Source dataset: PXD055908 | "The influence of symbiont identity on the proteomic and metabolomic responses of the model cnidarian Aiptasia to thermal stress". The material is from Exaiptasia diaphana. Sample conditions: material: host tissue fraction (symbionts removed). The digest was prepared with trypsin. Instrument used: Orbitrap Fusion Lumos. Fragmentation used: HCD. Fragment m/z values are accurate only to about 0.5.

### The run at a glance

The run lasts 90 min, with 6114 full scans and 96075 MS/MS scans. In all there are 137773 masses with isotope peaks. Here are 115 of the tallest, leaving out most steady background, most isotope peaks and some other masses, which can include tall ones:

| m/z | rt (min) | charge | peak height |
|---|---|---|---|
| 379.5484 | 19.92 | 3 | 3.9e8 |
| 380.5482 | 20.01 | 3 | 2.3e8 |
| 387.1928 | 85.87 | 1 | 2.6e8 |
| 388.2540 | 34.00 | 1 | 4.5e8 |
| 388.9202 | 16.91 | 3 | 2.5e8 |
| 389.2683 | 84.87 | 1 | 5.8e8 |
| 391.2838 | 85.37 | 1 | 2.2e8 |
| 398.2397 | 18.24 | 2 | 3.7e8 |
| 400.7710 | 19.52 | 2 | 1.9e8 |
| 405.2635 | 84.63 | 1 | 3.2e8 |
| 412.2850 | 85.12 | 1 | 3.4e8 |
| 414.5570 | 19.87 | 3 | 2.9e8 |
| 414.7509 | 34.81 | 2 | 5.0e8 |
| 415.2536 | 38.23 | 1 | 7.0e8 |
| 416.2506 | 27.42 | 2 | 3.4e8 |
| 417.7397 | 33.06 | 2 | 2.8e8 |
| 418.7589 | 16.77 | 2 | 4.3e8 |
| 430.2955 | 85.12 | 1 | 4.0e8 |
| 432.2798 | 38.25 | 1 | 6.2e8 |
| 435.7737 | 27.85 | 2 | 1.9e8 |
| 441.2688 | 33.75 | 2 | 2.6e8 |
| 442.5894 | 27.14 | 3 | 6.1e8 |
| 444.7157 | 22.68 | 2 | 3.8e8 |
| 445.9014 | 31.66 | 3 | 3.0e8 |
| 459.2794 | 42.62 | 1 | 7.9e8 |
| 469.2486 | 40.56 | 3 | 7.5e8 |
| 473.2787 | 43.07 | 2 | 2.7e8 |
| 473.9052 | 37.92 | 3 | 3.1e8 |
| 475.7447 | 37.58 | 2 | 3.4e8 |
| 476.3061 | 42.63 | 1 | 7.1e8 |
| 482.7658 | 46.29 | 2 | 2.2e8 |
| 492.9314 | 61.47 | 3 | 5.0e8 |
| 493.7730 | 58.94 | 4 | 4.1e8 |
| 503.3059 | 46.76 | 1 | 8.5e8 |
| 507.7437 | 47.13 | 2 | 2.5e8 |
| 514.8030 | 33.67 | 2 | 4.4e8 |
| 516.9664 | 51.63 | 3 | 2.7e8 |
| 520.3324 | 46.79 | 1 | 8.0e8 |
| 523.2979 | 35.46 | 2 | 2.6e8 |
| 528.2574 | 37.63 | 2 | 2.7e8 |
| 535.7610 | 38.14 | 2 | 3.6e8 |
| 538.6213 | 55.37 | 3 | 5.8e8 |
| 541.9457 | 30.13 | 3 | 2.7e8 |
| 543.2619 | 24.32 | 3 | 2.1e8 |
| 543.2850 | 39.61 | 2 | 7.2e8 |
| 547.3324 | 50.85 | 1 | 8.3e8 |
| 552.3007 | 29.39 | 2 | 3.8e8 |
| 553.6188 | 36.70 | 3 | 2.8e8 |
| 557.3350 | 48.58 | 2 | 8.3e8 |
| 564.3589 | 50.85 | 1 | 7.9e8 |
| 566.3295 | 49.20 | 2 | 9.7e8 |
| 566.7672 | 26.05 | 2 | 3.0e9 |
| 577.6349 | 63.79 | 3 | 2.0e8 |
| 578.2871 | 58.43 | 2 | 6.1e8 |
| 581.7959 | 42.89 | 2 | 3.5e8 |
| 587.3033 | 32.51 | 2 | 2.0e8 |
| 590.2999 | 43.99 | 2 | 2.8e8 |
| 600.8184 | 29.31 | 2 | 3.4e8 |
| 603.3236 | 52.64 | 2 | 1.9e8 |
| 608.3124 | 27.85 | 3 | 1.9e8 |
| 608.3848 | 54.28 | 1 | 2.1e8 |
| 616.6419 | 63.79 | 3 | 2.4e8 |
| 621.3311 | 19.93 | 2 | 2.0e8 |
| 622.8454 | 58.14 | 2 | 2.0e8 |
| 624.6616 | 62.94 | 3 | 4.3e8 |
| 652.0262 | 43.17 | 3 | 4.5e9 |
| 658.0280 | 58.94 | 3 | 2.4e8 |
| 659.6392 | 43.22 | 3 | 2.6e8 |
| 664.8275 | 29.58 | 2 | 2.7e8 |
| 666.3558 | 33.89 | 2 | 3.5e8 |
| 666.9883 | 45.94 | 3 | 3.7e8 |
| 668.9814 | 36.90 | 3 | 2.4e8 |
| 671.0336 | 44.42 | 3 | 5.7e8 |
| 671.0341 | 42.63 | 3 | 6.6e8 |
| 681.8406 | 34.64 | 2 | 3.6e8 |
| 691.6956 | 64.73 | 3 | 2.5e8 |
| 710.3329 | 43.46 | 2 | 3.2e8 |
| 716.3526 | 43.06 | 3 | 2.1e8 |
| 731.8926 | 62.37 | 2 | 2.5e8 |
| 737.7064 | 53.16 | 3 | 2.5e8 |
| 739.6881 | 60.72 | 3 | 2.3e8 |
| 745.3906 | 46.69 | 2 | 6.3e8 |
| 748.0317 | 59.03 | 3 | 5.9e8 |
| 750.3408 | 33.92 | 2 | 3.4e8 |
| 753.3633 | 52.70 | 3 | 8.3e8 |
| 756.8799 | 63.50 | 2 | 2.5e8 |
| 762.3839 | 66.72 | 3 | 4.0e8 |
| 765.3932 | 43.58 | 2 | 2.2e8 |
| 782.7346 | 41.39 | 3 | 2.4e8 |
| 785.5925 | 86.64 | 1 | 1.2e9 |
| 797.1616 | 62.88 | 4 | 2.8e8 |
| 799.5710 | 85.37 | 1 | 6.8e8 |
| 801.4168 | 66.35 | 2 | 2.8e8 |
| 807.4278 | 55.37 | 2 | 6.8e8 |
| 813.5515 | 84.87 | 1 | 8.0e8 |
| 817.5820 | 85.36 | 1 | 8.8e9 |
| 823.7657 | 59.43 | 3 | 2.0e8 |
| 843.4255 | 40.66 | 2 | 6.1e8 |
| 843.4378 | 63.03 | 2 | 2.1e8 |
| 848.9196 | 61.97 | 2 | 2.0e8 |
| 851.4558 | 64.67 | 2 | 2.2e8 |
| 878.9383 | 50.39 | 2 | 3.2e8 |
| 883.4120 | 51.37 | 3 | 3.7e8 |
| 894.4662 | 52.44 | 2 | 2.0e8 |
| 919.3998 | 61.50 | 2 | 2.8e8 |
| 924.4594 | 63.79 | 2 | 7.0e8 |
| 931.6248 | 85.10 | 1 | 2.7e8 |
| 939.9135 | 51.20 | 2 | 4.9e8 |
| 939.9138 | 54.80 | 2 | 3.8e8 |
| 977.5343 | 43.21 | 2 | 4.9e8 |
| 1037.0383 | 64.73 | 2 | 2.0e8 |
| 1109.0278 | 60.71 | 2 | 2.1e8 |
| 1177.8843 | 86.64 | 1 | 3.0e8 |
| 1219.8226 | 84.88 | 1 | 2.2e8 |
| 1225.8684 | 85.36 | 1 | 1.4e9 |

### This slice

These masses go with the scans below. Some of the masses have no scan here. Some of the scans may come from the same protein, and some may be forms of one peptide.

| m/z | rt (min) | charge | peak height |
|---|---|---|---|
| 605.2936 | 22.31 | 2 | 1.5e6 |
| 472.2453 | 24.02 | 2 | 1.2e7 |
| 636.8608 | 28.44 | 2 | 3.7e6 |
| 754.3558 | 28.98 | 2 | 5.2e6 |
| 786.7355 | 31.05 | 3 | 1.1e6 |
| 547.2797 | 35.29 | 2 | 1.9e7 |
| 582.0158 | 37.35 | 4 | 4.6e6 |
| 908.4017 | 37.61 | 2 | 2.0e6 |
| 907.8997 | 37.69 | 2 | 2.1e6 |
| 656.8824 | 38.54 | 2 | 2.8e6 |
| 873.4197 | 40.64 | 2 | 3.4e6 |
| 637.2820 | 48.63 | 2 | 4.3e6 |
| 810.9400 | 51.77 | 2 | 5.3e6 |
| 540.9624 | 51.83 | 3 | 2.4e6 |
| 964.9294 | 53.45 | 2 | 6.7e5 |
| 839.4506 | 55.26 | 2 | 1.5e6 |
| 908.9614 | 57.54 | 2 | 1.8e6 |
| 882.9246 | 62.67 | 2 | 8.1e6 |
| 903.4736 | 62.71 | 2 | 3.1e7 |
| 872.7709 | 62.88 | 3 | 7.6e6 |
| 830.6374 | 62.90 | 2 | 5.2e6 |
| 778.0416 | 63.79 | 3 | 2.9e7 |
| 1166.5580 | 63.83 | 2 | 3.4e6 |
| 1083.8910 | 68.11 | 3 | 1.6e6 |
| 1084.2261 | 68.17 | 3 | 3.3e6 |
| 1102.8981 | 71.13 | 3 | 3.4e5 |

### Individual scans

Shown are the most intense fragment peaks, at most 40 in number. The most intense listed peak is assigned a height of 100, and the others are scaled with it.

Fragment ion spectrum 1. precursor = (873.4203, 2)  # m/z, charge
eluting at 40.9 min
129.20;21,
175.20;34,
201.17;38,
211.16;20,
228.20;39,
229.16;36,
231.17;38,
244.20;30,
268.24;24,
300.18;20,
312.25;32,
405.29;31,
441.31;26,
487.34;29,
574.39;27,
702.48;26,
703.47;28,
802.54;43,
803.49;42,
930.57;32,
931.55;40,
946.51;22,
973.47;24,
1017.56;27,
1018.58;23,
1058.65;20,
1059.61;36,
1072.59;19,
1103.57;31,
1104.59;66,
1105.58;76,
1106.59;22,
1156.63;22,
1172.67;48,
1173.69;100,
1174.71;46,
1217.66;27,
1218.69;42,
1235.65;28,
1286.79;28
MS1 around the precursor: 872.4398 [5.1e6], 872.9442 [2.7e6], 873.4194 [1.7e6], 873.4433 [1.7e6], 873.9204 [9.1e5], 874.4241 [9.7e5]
Peptide call: DQPGIYVDNGISPNEK
How sure: 99%
Fragment annotation: 1172.67 b11, 1218.69 y11-17, 1059.61 b10, 244.20 b2, 487.34 y4, 1235.65 y11, 703.47 y13(2+), 574.39 y5, 1217.66 y11-18, 973.47 y9, 129.20 y1-18, 1072.59 y10

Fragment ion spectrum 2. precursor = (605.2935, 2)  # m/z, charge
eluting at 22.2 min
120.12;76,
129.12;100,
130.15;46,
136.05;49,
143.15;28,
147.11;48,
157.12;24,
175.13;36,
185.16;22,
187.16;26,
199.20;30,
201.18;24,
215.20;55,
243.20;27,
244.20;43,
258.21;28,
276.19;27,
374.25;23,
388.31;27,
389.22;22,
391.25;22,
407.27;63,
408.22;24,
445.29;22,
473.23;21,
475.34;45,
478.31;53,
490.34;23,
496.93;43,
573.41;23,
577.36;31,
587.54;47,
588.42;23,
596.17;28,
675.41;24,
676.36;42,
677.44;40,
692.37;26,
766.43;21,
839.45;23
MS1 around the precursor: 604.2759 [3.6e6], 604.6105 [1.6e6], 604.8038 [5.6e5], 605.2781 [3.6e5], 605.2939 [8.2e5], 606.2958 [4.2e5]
Peptide call: LEQM[Oxidation]DVAPYK
How sure: 99%
Fragment annotation: 129.12 y1-18, 407.27 y3, 215.20 a2, 478.31 y4, 136.05 imm(Y), 147.11 y1, 577.36 y5, 596.17 prec-18(2+), 243.20 b2, 692.37 y6, 408.22 y3 13C, 675.41 y6-17, 839.45 y7, 490.34 a4

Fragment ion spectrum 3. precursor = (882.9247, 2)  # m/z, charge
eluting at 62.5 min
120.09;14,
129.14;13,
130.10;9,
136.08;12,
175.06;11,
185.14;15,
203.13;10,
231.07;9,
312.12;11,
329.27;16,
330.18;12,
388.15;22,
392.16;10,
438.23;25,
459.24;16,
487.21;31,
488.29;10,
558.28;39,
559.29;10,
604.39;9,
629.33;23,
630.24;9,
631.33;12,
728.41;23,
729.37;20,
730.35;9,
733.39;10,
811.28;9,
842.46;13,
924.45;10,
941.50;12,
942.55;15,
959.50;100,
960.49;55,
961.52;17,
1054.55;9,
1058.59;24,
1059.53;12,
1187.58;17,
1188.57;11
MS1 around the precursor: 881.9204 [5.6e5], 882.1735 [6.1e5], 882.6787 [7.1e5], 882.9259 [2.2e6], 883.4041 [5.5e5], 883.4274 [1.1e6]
Peptide call: TTLDFEVPEEFQPGR
How sure: 99%
Fragment annotation: 959.50 y8, 960.49 y8 13C, 1058.59 y9, 1187.58 y10, 329.27 y3, 942.55 y8-17, 185.14 b2-18, 120.09 imm(F), 941.50 y8-18, 1059.53 y9 13C, 312.12 y3-17, 1188.57 y10 13C, 175.06 y1 or a2, 203.13 b2, 733.39 y6, 604.39 y5

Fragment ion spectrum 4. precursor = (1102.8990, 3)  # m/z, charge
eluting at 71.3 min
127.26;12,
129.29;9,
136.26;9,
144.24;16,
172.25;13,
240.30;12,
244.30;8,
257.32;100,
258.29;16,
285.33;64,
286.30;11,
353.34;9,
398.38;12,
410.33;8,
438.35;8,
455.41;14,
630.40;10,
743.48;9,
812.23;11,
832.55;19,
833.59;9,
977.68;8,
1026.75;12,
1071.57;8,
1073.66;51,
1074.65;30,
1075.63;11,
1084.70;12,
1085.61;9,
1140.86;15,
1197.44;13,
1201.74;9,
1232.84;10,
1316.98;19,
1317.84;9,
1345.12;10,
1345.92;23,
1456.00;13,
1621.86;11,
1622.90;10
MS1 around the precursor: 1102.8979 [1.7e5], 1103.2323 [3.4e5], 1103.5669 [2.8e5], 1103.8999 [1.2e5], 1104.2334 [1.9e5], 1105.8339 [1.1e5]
Peptide call: [Carbamidomethyl]-NIIGYGPAALIDVTTEPYC[Carbamidomethyl]KPGSPGIYNLR
How sure: 85%
Alternative assignments: other 15%
Fragment annotation: 257.32 a2, 285.33 b2, 1073.66 y10, 1074.65 y10 13C, 1316.98 y24(2+), 832.55 y7, 144.24 a1, 1140.86 y20(2+) or b11, 455.41 b4, 1456.00 b14, 1197.44 y21(2+), 172.25 b1, 1026.75 y18(2+), 398.38 b3, 1621.86 y14, 1622.90 y14 13C, 1232.84 y22(2+), 833.59 y7 13C, 1201.74 y11, 136.26 imm(Y), 438.35 b4-17

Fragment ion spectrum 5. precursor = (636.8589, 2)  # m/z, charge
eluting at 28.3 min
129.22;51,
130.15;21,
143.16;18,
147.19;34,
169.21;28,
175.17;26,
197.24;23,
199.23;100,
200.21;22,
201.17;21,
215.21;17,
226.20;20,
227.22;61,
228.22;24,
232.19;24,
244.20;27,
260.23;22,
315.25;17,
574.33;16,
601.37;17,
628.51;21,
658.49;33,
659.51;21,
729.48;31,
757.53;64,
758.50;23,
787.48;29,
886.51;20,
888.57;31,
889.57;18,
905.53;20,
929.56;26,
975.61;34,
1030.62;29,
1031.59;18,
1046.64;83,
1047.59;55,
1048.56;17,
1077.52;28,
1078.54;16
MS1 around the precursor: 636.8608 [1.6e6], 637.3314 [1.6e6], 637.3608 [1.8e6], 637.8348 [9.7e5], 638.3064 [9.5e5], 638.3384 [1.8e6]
Peptide call: LLASSQNEAVLK
How sure: 90%
Fragment annotation: 199.23 a2, 1046.64 y10, 227.22 b2, 1047.59 y10 13C, 129.22 y1-18, 147.19 y1, 975.61 y9, 888.57 y8, 260.23 y2, 886.51 a9, 889.57 y8 13C

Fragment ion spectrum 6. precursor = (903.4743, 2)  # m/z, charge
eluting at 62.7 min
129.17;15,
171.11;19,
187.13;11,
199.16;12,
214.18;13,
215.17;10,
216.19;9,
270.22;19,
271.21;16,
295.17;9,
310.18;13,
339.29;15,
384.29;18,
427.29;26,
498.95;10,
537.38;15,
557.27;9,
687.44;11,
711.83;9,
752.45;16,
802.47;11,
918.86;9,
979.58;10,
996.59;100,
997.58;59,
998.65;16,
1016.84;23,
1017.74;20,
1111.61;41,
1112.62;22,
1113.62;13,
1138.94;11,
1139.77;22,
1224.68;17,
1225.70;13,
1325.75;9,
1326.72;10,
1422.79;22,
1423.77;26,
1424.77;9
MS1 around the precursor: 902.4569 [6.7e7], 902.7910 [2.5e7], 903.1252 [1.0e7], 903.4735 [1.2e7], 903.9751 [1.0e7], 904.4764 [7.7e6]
Peptide call: LGVNPTLDPFSQNLYK
How sure: 99%
Fragment annotation: 996.59 y8, 997.58 y8 13C, 1111.61 y9, 1112.62 y9 13C, 1422.79 y12, 171.11 b2, 270.22 b3, 384.29 b4, 1224.68 y10, 752.45 y6, 129.17 y1-18, 537.38 y4, 1225.70 y10 13C, 310.18 y2, 979.58 y8-17, 498.95 y8(2+), 711.83 y12(2+), 1325.75 y11

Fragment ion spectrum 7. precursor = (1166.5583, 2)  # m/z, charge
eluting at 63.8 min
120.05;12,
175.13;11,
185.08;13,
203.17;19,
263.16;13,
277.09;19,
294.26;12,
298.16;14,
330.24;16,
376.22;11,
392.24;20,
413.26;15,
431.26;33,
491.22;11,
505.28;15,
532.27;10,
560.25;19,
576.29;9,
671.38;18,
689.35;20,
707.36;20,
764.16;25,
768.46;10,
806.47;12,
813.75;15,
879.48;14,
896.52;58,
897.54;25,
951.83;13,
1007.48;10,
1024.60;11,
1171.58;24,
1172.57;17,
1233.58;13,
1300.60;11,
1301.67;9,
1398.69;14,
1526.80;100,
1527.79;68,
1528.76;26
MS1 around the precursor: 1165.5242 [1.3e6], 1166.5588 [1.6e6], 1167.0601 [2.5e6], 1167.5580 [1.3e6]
Compared with scan 3, this peptide measures about 567.27 Da heavier. Recurring here: that scan's b2. Shifted by that mass: that scan's y3 to 896.52 (y7 here), y5 to 1171.58 (y9 here), y6 to 1300.60 (y10 here), y8 to 1526.80 (y12 here).
Peptide call: TTLDFEVPEEFQPGRYEFK
How sure: 99%
Fragment annotation: 1526.80 y12, 1527.79 y12 13C, 896.52 y7, 431.26 b4, 897.54 y7 13C, 764.16 y12(2+), 1171.58 y9, 707.36 b6, 689.35 b6-18, 560.25 b5-18, 203.17 b2, 1172.57 y9 13C, 413.26 b4-18, 813.75 y13(2+), 879.48 y7-17, 298.16 b3-18, 951.83 y15(2+), 185.08 b2-18, 806.47 b7, 120.05 imm(F), 294.26 y2, 175.13 a2, 1024.60 y8, 1300.60 y10, 1007.48 y8-17, 1301.67 y10 13C

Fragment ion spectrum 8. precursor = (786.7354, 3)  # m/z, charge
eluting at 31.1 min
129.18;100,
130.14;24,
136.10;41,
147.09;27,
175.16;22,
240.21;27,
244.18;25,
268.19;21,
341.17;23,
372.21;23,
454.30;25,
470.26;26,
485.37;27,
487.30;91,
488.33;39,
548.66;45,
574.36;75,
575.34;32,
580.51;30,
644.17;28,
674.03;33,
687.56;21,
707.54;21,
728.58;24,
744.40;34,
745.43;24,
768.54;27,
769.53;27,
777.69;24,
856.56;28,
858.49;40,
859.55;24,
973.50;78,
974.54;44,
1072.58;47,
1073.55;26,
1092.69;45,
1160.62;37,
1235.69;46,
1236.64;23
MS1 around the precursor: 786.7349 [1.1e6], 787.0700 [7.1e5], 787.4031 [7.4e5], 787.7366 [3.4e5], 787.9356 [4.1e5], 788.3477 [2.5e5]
Compared with scan 1, the neutral mass is about 612.36 Da heavier. Shared peaks include that scan's y4, y5, y9, y10 and y11. Shifted by that mass: that scan's b2 to 856.56 (b7 here).
Peptide call: KQDIKDQPGIYVDNGISPNEK
How sure: 99%
Fragment annotation: 129.18 y1-18 or b2(2+), 487.30 y4, 973.50 y9, 574.36 y5, 1072.58 y10, 1235.69 y11, 974.54 y9 13C, 136.10 imm(Y), 858.49 y8, 488.33 y4 13C, 744.40 y7, 575.34 y5 13C, 856.56 b7, 644.17 b11(2+), 485.37 b4, 147.09 y1, 240.21 b2-17, 1073.55 y10 13C, 470.26 y4-17, 244.18 y4(2+), 728.58 b6, 859.55 y8 13C, 1236.64 y11 13C, 372.21 b3, 687.56 y6

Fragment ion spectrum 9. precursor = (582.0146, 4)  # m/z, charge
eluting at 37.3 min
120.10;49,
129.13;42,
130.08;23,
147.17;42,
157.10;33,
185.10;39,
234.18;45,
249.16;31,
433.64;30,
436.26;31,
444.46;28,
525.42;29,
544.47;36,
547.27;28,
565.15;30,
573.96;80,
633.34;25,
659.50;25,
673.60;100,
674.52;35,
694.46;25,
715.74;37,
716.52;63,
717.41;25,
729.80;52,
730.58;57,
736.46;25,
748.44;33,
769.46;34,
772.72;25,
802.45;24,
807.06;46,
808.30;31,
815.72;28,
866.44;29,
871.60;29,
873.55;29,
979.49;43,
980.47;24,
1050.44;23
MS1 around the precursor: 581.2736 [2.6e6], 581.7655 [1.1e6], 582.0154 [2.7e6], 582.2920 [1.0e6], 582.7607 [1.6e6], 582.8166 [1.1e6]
Peptide call: FRYPC[Carbamidomethyl]EGPSHGGLPGEFSDSK with an M+1 precursor
How sure: 99%
Fragment annotation: 673.60 b12(2+), 729.80 b13(2+), 120.10 imm(F), 807.06 b15(2+), 234.18 y2, 979.49 y9, 129.13 y1-18, 147.17 y1, 769.46 y7, 436.26 y4, 866.44 y8, 871.60 b16(2+), 547.27 y11(2+) or b4-17, 736.46 y15(2+), 659.50 y13(2+), 980.47 y9 13C

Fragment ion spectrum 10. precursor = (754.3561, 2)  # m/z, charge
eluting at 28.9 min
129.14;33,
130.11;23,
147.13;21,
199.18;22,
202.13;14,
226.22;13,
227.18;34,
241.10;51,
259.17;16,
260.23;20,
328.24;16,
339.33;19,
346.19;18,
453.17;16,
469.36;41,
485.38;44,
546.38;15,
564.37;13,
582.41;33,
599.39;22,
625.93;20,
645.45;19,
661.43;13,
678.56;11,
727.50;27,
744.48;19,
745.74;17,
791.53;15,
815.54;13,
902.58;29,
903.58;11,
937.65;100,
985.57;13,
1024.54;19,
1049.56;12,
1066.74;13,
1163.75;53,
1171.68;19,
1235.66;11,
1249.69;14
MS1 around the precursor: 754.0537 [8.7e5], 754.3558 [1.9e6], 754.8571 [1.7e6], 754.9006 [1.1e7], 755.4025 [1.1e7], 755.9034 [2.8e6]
Peptide call: NSAGEM[Oxidation]SAVVEIER
How sure: 90%
Fragment annotation: 902.58 y8, 727.50 y6-17, 744.48 y6, 645.45 y5, 745.74 prec-18(2+), 546.38 y4, 202.13 b2, 815.54 y7, 1049.56 y9, 903.58 y8 13C, 1235.66 y11

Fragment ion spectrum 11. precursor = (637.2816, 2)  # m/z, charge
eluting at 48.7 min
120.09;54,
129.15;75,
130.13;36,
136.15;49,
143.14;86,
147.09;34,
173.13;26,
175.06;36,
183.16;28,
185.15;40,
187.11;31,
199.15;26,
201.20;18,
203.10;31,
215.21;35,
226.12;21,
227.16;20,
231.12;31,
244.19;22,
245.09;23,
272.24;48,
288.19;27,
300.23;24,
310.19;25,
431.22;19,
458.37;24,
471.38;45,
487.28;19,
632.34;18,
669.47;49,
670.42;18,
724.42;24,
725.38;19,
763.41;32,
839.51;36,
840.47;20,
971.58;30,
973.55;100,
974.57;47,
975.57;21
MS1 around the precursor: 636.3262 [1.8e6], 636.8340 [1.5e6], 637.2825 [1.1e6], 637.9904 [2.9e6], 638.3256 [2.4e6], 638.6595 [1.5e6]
Peptide call: DDGFDSDLVYK
How sure: 95%
Fragment annotation: 129.15 y1-18, 120.09 imm(F), 136.15 imm(Y), 839.51 y7, 147.09 y1, 231.12 b2, 203.10 a2, 288.19 b3, 310.19 y2, 724.42 y6, 840.47 y7 13C

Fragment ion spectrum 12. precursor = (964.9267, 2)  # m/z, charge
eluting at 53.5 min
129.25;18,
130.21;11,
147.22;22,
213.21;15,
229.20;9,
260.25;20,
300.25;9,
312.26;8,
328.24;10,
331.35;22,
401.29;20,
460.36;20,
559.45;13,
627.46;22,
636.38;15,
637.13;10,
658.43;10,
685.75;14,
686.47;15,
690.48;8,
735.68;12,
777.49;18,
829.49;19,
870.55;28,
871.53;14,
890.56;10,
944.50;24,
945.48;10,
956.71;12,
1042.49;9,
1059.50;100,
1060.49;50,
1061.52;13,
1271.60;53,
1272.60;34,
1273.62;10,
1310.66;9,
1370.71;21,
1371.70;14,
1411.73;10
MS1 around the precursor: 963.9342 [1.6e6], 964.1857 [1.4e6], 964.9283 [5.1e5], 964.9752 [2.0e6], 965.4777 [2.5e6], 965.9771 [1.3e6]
Peptide call: NSGC[Carbamidomethyl]VTGGDEIYLLC[Carbamidomethyl]DR
How sure: 60%
Alternative assignments: other 40%
Fragment annotation: 627.46 y10(2+), 401.29 b4-18, 658.43 y5-18 or b7-18, 1411.73 y12, 1310.66 y11

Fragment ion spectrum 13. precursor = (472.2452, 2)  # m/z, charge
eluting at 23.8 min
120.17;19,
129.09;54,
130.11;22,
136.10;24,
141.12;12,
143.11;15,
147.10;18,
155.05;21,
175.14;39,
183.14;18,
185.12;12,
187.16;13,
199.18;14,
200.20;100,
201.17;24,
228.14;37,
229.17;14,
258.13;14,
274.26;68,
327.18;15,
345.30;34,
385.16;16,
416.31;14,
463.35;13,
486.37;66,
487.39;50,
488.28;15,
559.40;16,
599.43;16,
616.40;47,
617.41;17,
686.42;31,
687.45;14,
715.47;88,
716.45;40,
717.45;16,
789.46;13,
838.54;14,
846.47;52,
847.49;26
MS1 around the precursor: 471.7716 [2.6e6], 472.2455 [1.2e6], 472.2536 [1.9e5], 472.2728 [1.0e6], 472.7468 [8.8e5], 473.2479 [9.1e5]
Peptide call: AGESLPDVR
How sure: 99%
Fragment annotation: 274.26 y2, 486.37 y4, 129.09 b2, 175.14 y1, 345.30 b4, 686.42 y6, 599.43 y5, 327.18 b4-18, 258.13 b3, 687.45 y6 13C, 463.35 prec-18(2+)

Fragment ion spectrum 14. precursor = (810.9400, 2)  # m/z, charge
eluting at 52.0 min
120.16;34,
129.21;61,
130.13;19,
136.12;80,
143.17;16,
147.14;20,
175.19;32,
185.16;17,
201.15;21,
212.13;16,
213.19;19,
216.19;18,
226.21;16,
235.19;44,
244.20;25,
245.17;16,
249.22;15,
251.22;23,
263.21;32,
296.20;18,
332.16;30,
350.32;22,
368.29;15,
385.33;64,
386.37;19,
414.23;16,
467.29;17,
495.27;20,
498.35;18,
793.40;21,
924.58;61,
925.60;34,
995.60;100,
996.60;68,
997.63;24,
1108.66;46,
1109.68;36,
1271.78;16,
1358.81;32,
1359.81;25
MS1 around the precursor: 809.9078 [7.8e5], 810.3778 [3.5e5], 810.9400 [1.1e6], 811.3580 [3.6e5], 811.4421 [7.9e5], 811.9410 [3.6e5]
Peptide call: VYSYIANPNTIPLR
How sure: 99%
Fragment annotation: 995.60 y9, 136.12 imm(Y), 996.60 y9 13C, 385.33 y3, 924.58 y8, 1108.66 y10, 235.19 a2, 1109.68 y10 13C, 925.60 y8 13C, 1358.81 y12, 263.21 b2, 175.19 y1, 332.16 b3-18, 1359.81 y12 13C, 350.32 b3, 793.40 b7-18, 495.27 b4-18, 386.37 y3 13C, 498.35 y4 or y9(2+), 1271.78 y11, 368.29 y3-17

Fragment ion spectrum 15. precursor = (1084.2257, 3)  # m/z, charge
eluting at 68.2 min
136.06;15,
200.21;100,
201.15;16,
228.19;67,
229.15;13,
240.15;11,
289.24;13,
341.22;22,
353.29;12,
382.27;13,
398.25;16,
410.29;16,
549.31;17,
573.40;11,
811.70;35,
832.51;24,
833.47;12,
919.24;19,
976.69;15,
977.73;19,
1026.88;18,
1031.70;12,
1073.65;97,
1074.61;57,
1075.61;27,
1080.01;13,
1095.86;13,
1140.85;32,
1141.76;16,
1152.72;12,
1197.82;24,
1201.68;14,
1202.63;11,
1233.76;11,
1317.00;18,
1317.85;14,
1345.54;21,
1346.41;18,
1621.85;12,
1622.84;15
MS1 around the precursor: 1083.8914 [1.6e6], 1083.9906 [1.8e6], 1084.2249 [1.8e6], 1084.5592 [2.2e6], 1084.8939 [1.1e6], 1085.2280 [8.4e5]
Peptide call: NIIGYGPAALIDVTTEPYC[Carbamidomethyl]KPGSPGIYNLR with an M+1 precursor
How sure: 85%
Alternative assignments: other 15%
Fragment annotation: 200.21 a2, 1073.65 y10, 228.19 b2, 1074.61 y10 13C, 811.70 y14(2+), 1140.85 y20(2+), 832.51 y7, 341.22 b3, 1345.54 y25(2+), 1317.00 y24(2+), 1026.88 y18(2+), 398.25 b4, 976.69 y9, 1622.84 y14 13C, 136.06 imm(Y), 1201.68 y11, 1080.01 b20-18(2+), 1621.85 y14, 833.47 y7 13C, 1202.63 y11 13C

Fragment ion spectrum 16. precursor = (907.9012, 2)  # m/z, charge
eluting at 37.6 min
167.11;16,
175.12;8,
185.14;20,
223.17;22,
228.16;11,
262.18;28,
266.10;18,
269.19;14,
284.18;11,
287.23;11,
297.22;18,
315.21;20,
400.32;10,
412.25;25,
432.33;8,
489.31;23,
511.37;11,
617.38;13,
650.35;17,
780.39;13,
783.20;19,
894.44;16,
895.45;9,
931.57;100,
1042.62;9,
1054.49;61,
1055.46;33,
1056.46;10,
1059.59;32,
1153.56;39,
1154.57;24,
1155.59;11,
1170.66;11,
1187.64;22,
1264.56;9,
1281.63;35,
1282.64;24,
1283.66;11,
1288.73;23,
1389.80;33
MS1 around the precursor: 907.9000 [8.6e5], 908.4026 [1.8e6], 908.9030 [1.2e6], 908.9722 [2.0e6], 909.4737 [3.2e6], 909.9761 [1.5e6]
Peptide call: SYPSVQVC[Carbamidomethyl]NYQGPC[Carbamidomethyl]R
How sure: 99%
Fragment annotation: 1054.49 y8, 1153.56 y9, 1281.63 y10, 1055.46 y8 13C, 1282.64 y10 13C, 1154.57 y9 13C, 489.31 y4, 223.17 a2, 783.20 y13(2+), 894.44 y7, 617.38 y5, 780.39 y6, 895.45 y7 13C, 1264.56 y10-17, 175.12 y1, 432.33 y3

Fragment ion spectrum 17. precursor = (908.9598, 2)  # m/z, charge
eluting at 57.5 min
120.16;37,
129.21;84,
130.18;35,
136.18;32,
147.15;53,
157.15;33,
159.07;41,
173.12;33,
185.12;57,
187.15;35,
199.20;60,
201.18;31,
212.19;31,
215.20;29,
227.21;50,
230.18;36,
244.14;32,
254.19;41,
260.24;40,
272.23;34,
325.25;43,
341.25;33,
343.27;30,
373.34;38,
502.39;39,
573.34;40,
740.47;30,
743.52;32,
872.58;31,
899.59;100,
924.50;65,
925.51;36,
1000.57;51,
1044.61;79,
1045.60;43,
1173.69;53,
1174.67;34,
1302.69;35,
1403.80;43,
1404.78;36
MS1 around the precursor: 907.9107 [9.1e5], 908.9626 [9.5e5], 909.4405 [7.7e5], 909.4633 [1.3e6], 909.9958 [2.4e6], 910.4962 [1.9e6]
Peptide call: LASAATEEGDEGLAEILK
How sure: 99%
Fragment annotation: 129.21 y1-18, 1044.61 y10, 185.12 b2, 1173.69 y11, 147.15 y1, 1045.60 y10 13C, 325.25 b4-18, 1403.80 y13, 254.19 b3-18, 573.34 y5, 260.24 y2, 502.39 y4, 373.34 y3, 1404.78 y13 13C, 1302.69 y12, 1174.67 y11 13C, 272.23 b3, 157.15 a2, 743.52 y7, 244.14 a3, 872.58 y8, 343.27 b4

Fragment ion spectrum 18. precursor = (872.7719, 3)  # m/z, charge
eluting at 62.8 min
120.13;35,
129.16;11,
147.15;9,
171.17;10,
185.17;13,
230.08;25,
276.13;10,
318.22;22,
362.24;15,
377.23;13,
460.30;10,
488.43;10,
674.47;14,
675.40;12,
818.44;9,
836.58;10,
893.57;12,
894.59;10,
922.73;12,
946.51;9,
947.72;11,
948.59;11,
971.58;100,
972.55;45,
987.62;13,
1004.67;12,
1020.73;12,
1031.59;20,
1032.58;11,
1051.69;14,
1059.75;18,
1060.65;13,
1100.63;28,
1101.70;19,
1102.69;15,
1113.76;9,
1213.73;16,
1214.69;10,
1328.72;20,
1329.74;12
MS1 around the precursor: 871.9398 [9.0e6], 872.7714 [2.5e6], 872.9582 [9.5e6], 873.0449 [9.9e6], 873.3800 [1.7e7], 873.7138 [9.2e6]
Against scan 17, the neutral mass is about 799.39 Da heavier. Recurring here: that scan's b2. Moved by the same mass: that scan's y1 to 946.51 (y8 here), y2 to 1059.75 (y9 here).
Peptide call: LASAATEEGDEGLAEILKANDELTR
How sure: 90%
Fragment annotation: 1059.75 y9, 1051.69 y19(2+), 1060.65 y9 13C, 185.17 b2, 922.73 y17(2+), 276.13 y2, 836.58 y15(2+), 818.44 y7, 946.51 y8

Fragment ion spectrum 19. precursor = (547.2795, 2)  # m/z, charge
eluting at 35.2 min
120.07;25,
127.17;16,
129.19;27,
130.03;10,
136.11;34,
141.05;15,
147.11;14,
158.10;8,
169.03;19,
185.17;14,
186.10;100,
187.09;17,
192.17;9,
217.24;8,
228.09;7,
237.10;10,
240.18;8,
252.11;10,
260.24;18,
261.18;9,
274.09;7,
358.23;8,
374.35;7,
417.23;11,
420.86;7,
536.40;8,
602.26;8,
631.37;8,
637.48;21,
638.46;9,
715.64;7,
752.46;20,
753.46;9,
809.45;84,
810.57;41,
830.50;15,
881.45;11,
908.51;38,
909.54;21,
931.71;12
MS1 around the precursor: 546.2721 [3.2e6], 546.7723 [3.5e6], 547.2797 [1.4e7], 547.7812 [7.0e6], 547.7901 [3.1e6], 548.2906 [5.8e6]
Peptide call: ANVGDTFELK
How sure: 99%
Fragment annotation: 186.10 b2, 809.45 y7, 810.57 y7 13C, 908.51 y8, 129.19 y1-18, 120.07 imm(F), 909.54 y8 13C, 637.48 y5, 752.46 y6, 169.03 b2-17, 260.24 y2, 147.11 y1, 638.46 y5 13C, 753.46 y6 13C, 536.40 y4, 158.10 a2

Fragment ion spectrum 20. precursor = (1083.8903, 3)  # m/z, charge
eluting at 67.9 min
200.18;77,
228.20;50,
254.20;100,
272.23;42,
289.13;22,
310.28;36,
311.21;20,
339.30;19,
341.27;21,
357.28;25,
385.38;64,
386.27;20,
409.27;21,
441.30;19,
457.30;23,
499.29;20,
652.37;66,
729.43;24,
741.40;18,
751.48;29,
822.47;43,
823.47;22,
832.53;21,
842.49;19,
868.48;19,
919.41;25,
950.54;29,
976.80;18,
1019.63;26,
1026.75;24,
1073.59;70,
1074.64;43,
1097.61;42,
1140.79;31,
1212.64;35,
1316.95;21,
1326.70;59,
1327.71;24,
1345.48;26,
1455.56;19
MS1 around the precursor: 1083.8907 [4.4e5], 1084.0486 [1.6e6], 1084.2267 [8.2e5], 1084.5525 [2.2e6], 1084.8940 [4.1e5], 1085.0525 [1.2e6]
Relative to scan 4, the neutral mass is about 57.03 Da lighter. Shared peaks include scan 4's y7, y10, y18(2+) and y24(2+). Moved by the same mass: scan 4's b2 to 228.20, b3 to 341.27.
Peptide call: NIIGYGPAALIDVTTEPYC[Carbamidomethyl]KPGSPGIYNLR
How sure: 90%
Fragment annotation: 200.18 a2, 1073.59 y10, 228.20 b2, 822.47 y22(3+), 1074.64 y10 13C, 1140.79 y20(2+), 1345.48 y25(2+), 919.41 y8, 1026.75 y18(2+), 1316.95 y24(2+), 832.53 y7, 341.27 b3, 1455.56 y27(2+), 741.40 b15-18(2+), 976.80 y17(2+) or y9

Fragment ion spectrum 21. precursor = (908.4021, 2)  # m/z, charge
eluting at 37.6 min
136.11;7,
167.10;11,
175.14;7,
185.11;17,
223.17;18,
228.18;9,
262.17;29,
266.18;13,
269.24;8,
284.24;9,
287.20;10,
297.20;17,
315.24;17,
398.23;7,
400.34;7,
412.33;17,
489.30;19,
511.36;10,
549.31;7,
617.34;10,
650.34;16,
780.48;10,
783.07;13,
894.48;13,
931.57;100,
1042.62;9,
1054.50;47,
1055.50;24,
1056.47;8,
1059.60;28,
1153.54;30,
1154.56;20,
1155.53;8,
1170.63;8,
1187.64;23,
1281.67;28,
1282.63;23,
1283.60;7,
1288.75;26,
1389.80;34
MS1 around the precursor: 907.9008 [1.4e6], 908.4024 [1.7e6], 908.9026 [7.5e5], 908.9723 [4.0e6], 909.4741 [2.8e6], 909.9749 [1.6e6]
Peptide call: SYPSVQVC[Carbamidomethyl]NYQGPC[Carbamidomethyl]R with an M+1 precursor
How sure: 99%
Fragment annotation: 1054.50 y8, 1153.54 y9, 1281.67 y10, 1055.50 y8 13C, 1282.63 y10 13C, 1154.56 y9 13C, 489.30 y4, 223.17 a2, 783.07 y13(2+), 894.48 y7, 617.34 y5, 780.48 y6, 1170.63 a10, 175.14 y1, 136.11 imm(Y)

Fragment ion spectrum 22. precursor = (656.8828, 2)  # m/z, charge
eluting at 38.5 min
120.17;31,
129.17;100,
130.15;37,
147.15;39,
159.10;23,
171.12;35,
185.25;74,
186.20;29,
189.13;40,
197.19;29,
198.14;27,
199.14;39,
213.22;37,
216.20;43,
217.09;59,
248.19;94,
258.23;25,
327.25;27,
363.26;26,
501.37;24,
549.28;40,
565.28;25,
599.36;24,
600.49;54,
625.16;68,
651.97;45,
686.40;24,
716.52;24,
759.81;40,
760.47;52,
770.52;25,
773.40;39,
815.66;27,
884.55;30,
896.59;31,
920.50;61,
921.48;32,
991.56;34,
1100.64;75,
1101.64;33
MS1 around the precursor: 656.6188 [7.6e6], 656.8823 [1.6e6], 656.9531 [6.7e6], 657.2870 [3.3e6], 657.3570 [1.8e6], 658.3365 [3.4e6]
Peptide call: IVSENGIVVINR
How sure: 90%
Fragment annotation: 1100.64 y10, 185.25 a2, 600.49 y5, 213.22 b2, 1101.64 y10 13C, 884.55 y8, 770.52 y7, 501.37 y4

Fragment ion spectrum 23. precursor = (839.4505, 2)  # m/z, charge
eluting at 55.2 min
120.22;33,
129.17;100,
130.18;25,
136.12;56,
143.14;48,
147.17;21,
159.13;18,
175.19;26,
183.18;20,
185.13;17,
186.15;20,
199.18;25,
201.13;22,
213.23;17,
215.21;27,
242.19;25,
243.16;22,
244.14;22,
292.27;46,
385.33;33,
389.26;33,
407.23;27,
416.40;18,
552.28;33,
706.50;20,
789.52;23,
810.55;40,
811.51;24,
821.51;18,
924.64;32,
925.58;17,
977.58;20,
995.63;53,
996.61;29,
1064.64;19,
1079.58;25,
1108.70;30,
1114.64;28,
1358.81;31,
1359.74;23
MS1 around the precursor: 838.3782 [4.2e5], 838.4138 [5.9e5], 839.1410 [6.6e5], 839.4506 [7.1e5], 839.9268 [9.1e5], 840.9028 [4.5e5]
Relative to scan 14, this peptide measures about 57.02 Da heavier. The peaks in common include that scan's y1, y3, y8, y9, y10 and y12. Shifted by that mass: that scan's b3 to 407.23.
Peptide call: [Carbamidomethyl]-VYSYIANPNTIPLR
How sure: 60%
Alternative assignments: other 40%
Fragment annotation: 129.17 a1, 136.12 imm(Y), 995.63 y9, 292.27 a2, 810.55 y7, 389.26 b3-18, 552.28 b4-18, 385.33 y3, 924.64 y8, 1358.81 y12, 1108.70 y10, 996.61 y9 13C, 407.23 b3, 175.19 y1, 1079.58 b9, 811.51 y7 13C, 1359.74 y12 13C, 977.58 y9-18, 925.58 y8 13C

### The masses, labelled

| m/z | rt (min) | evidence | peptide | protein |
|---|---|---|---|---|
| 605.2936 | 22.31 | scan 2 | LEQM[Oxidation]DVAPYK | Neural cell adhesion molecule 1-like (A0A913XXA0) |
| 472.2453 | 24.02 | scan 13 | AGESLPDVR | Neural cell adhesion molecule 1-like (A0A913XXA0) |
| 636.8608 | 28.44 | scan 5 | LLASSQNEAVLK | Neural cell adhesion molecule 1-like (A0A913XXA0) |
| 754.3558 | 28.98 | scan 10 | NSAGEM[Oxidation]SAVVEIER | Neural cell adhesion molecule 1-like (A0A913XXA0) |
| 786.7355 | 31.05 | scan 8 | KQDIKDQPGIYVDNGISPNEK | Neural cell adhesion molecule 1-like (A0A913XXA0) |
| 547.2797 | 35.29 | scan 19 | ANVGDTFELK | Neural cell adhesion molecule 1-like (A0A913XXA0) |
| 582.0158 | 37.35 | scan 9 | FRYPC[Carbamidomethyl]EGPSHGGLPGEFSDSK with an M+1 precursor | RHD domain-containing protein (A0A913YAJ5) |
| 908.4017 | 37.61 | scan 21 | SYPSVQVC[Carbamidomethyl]NYQGPC[Carbamidomethyl]R with an M+1 precursor | RHD domain-containing protein (A0A913YAJ5) |
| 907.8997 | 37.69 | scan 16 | SYPSVQVC[Carbamidomethyl]NYQGPC[Carbamidomethyl]R | RHD domain-containing protein (A0A913YAJ5) |
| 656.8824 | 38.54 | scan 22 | IVSENGIVVINR | Nicotinamide-nucleotide adenylyltransferase (A0A913X9Q4) |
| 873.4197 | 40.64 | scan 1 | DQPGIYVDNGISPNEK | Neural cell adhesion molecule 1-like (A0A913XXA0) |
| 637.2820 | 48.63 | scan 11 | DDGFDSDLVYK | Neural cell adhesion molecule 1-like (A0A913XXA0) |
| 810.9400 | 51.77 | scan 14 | VYSYIANPNTIPLR | Neural cell adhesion molecule 1-like (A0A913XXA0) |
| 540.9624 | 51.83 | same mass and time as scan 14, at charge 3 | VYSYIANPNTIPLR | Neural cell adhesion molecule 1-like (A0A913XXA0) |
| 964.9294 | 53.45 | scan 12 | NSGC[Carbamidomethyl]VTGGDEIYLLC[Carbamidomethyl]DR (uncertain) | RHD domain-containing protein (A0A913YAJ5), if the peptide is right |
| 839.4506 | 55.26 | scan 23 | [Carbamidomethyl]-VYSYIANPNTIPLR (uncertain) | Neural cell adhesion molecule 1-like (A0A913XXA0), if the peptide is right |
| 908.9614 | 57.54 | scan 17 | LASAATEEGDEGLAEILK | Uncharacterized protein (A0A913Y2X9) |
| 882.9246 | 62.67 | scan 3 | TTLDFEVPEEFQPGR | Neural cell adhesion molecule 1-like (A0A913XXA0) |
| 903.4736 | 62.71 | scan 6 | LGVNPTLDPFSQNLYK | Neural cell adhesion molecule 1-like (A0A913XXA0) |
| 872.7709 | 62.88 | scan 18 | LASAATEEGDEGLAEILKANDELTR | Uncharacterized protein (A0A913Y2X9) |
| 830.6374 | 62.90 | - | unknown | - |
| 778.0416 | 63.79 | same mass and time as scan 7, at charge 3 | TTLDFEVPEEFQPGRYEFK | Neural cell adhesion molecule 1-like (A0A913XXA0) |
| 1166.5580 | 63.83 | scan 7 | TTLDFEVPEEFQPGRYEFK | Neural cell adhesion molecule 1-like (A0A913XXA0) |
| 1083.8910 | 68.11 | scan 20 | NIIGYGPAALIDVTTEPYC[Carbamidomethyl]KPGSPGIYNLR | Neural cell adhesion molecule 1-like (A0A913XXA0) |
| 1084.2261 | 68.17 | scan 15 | NIIGYGPAALIDVTTEPYC[Carbamidomethyl]KPGSPGIYNLR with an M+1 precursor | Neural cell adhesion molecule 1-like (A0A913XXA0) |
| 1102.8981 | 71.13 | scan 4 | [Carbamidomethyl]-NIIGYGPAALIDVTTEPYC[Carbamidomethyl]KPGSPGIYNLR | Neural cell adhesion molecule 1-like (A0A913XXA0) |

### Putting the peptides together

- Scans 1, 2, 3, 4, 5, 6, 7, 8, 10, 11, 13, 14, 15, 19 and 20: 13 peptides of Neural cell adhesion molecule 1-like (A0A913XXA0). These scans cover residues 64-84, 273-282, 287-326, 345-356, 408-421, 558-587, 604-614, 636-654 and 661-669 of its 794 residues. Scan 23 may belong here too.
- Scans 9, 16 and 21: 2 peptides of RHD domain-containing protein (A0A913YAJ5). These scans cover residues 58-78 and 81-95 of its 848 residues. Scan 12 may belong here too.
- Scans 17 and 18: 2 peptides of Uncharacterized protein (A0A913Y2X9). These scans cover residues 250-274 of its 705 residues.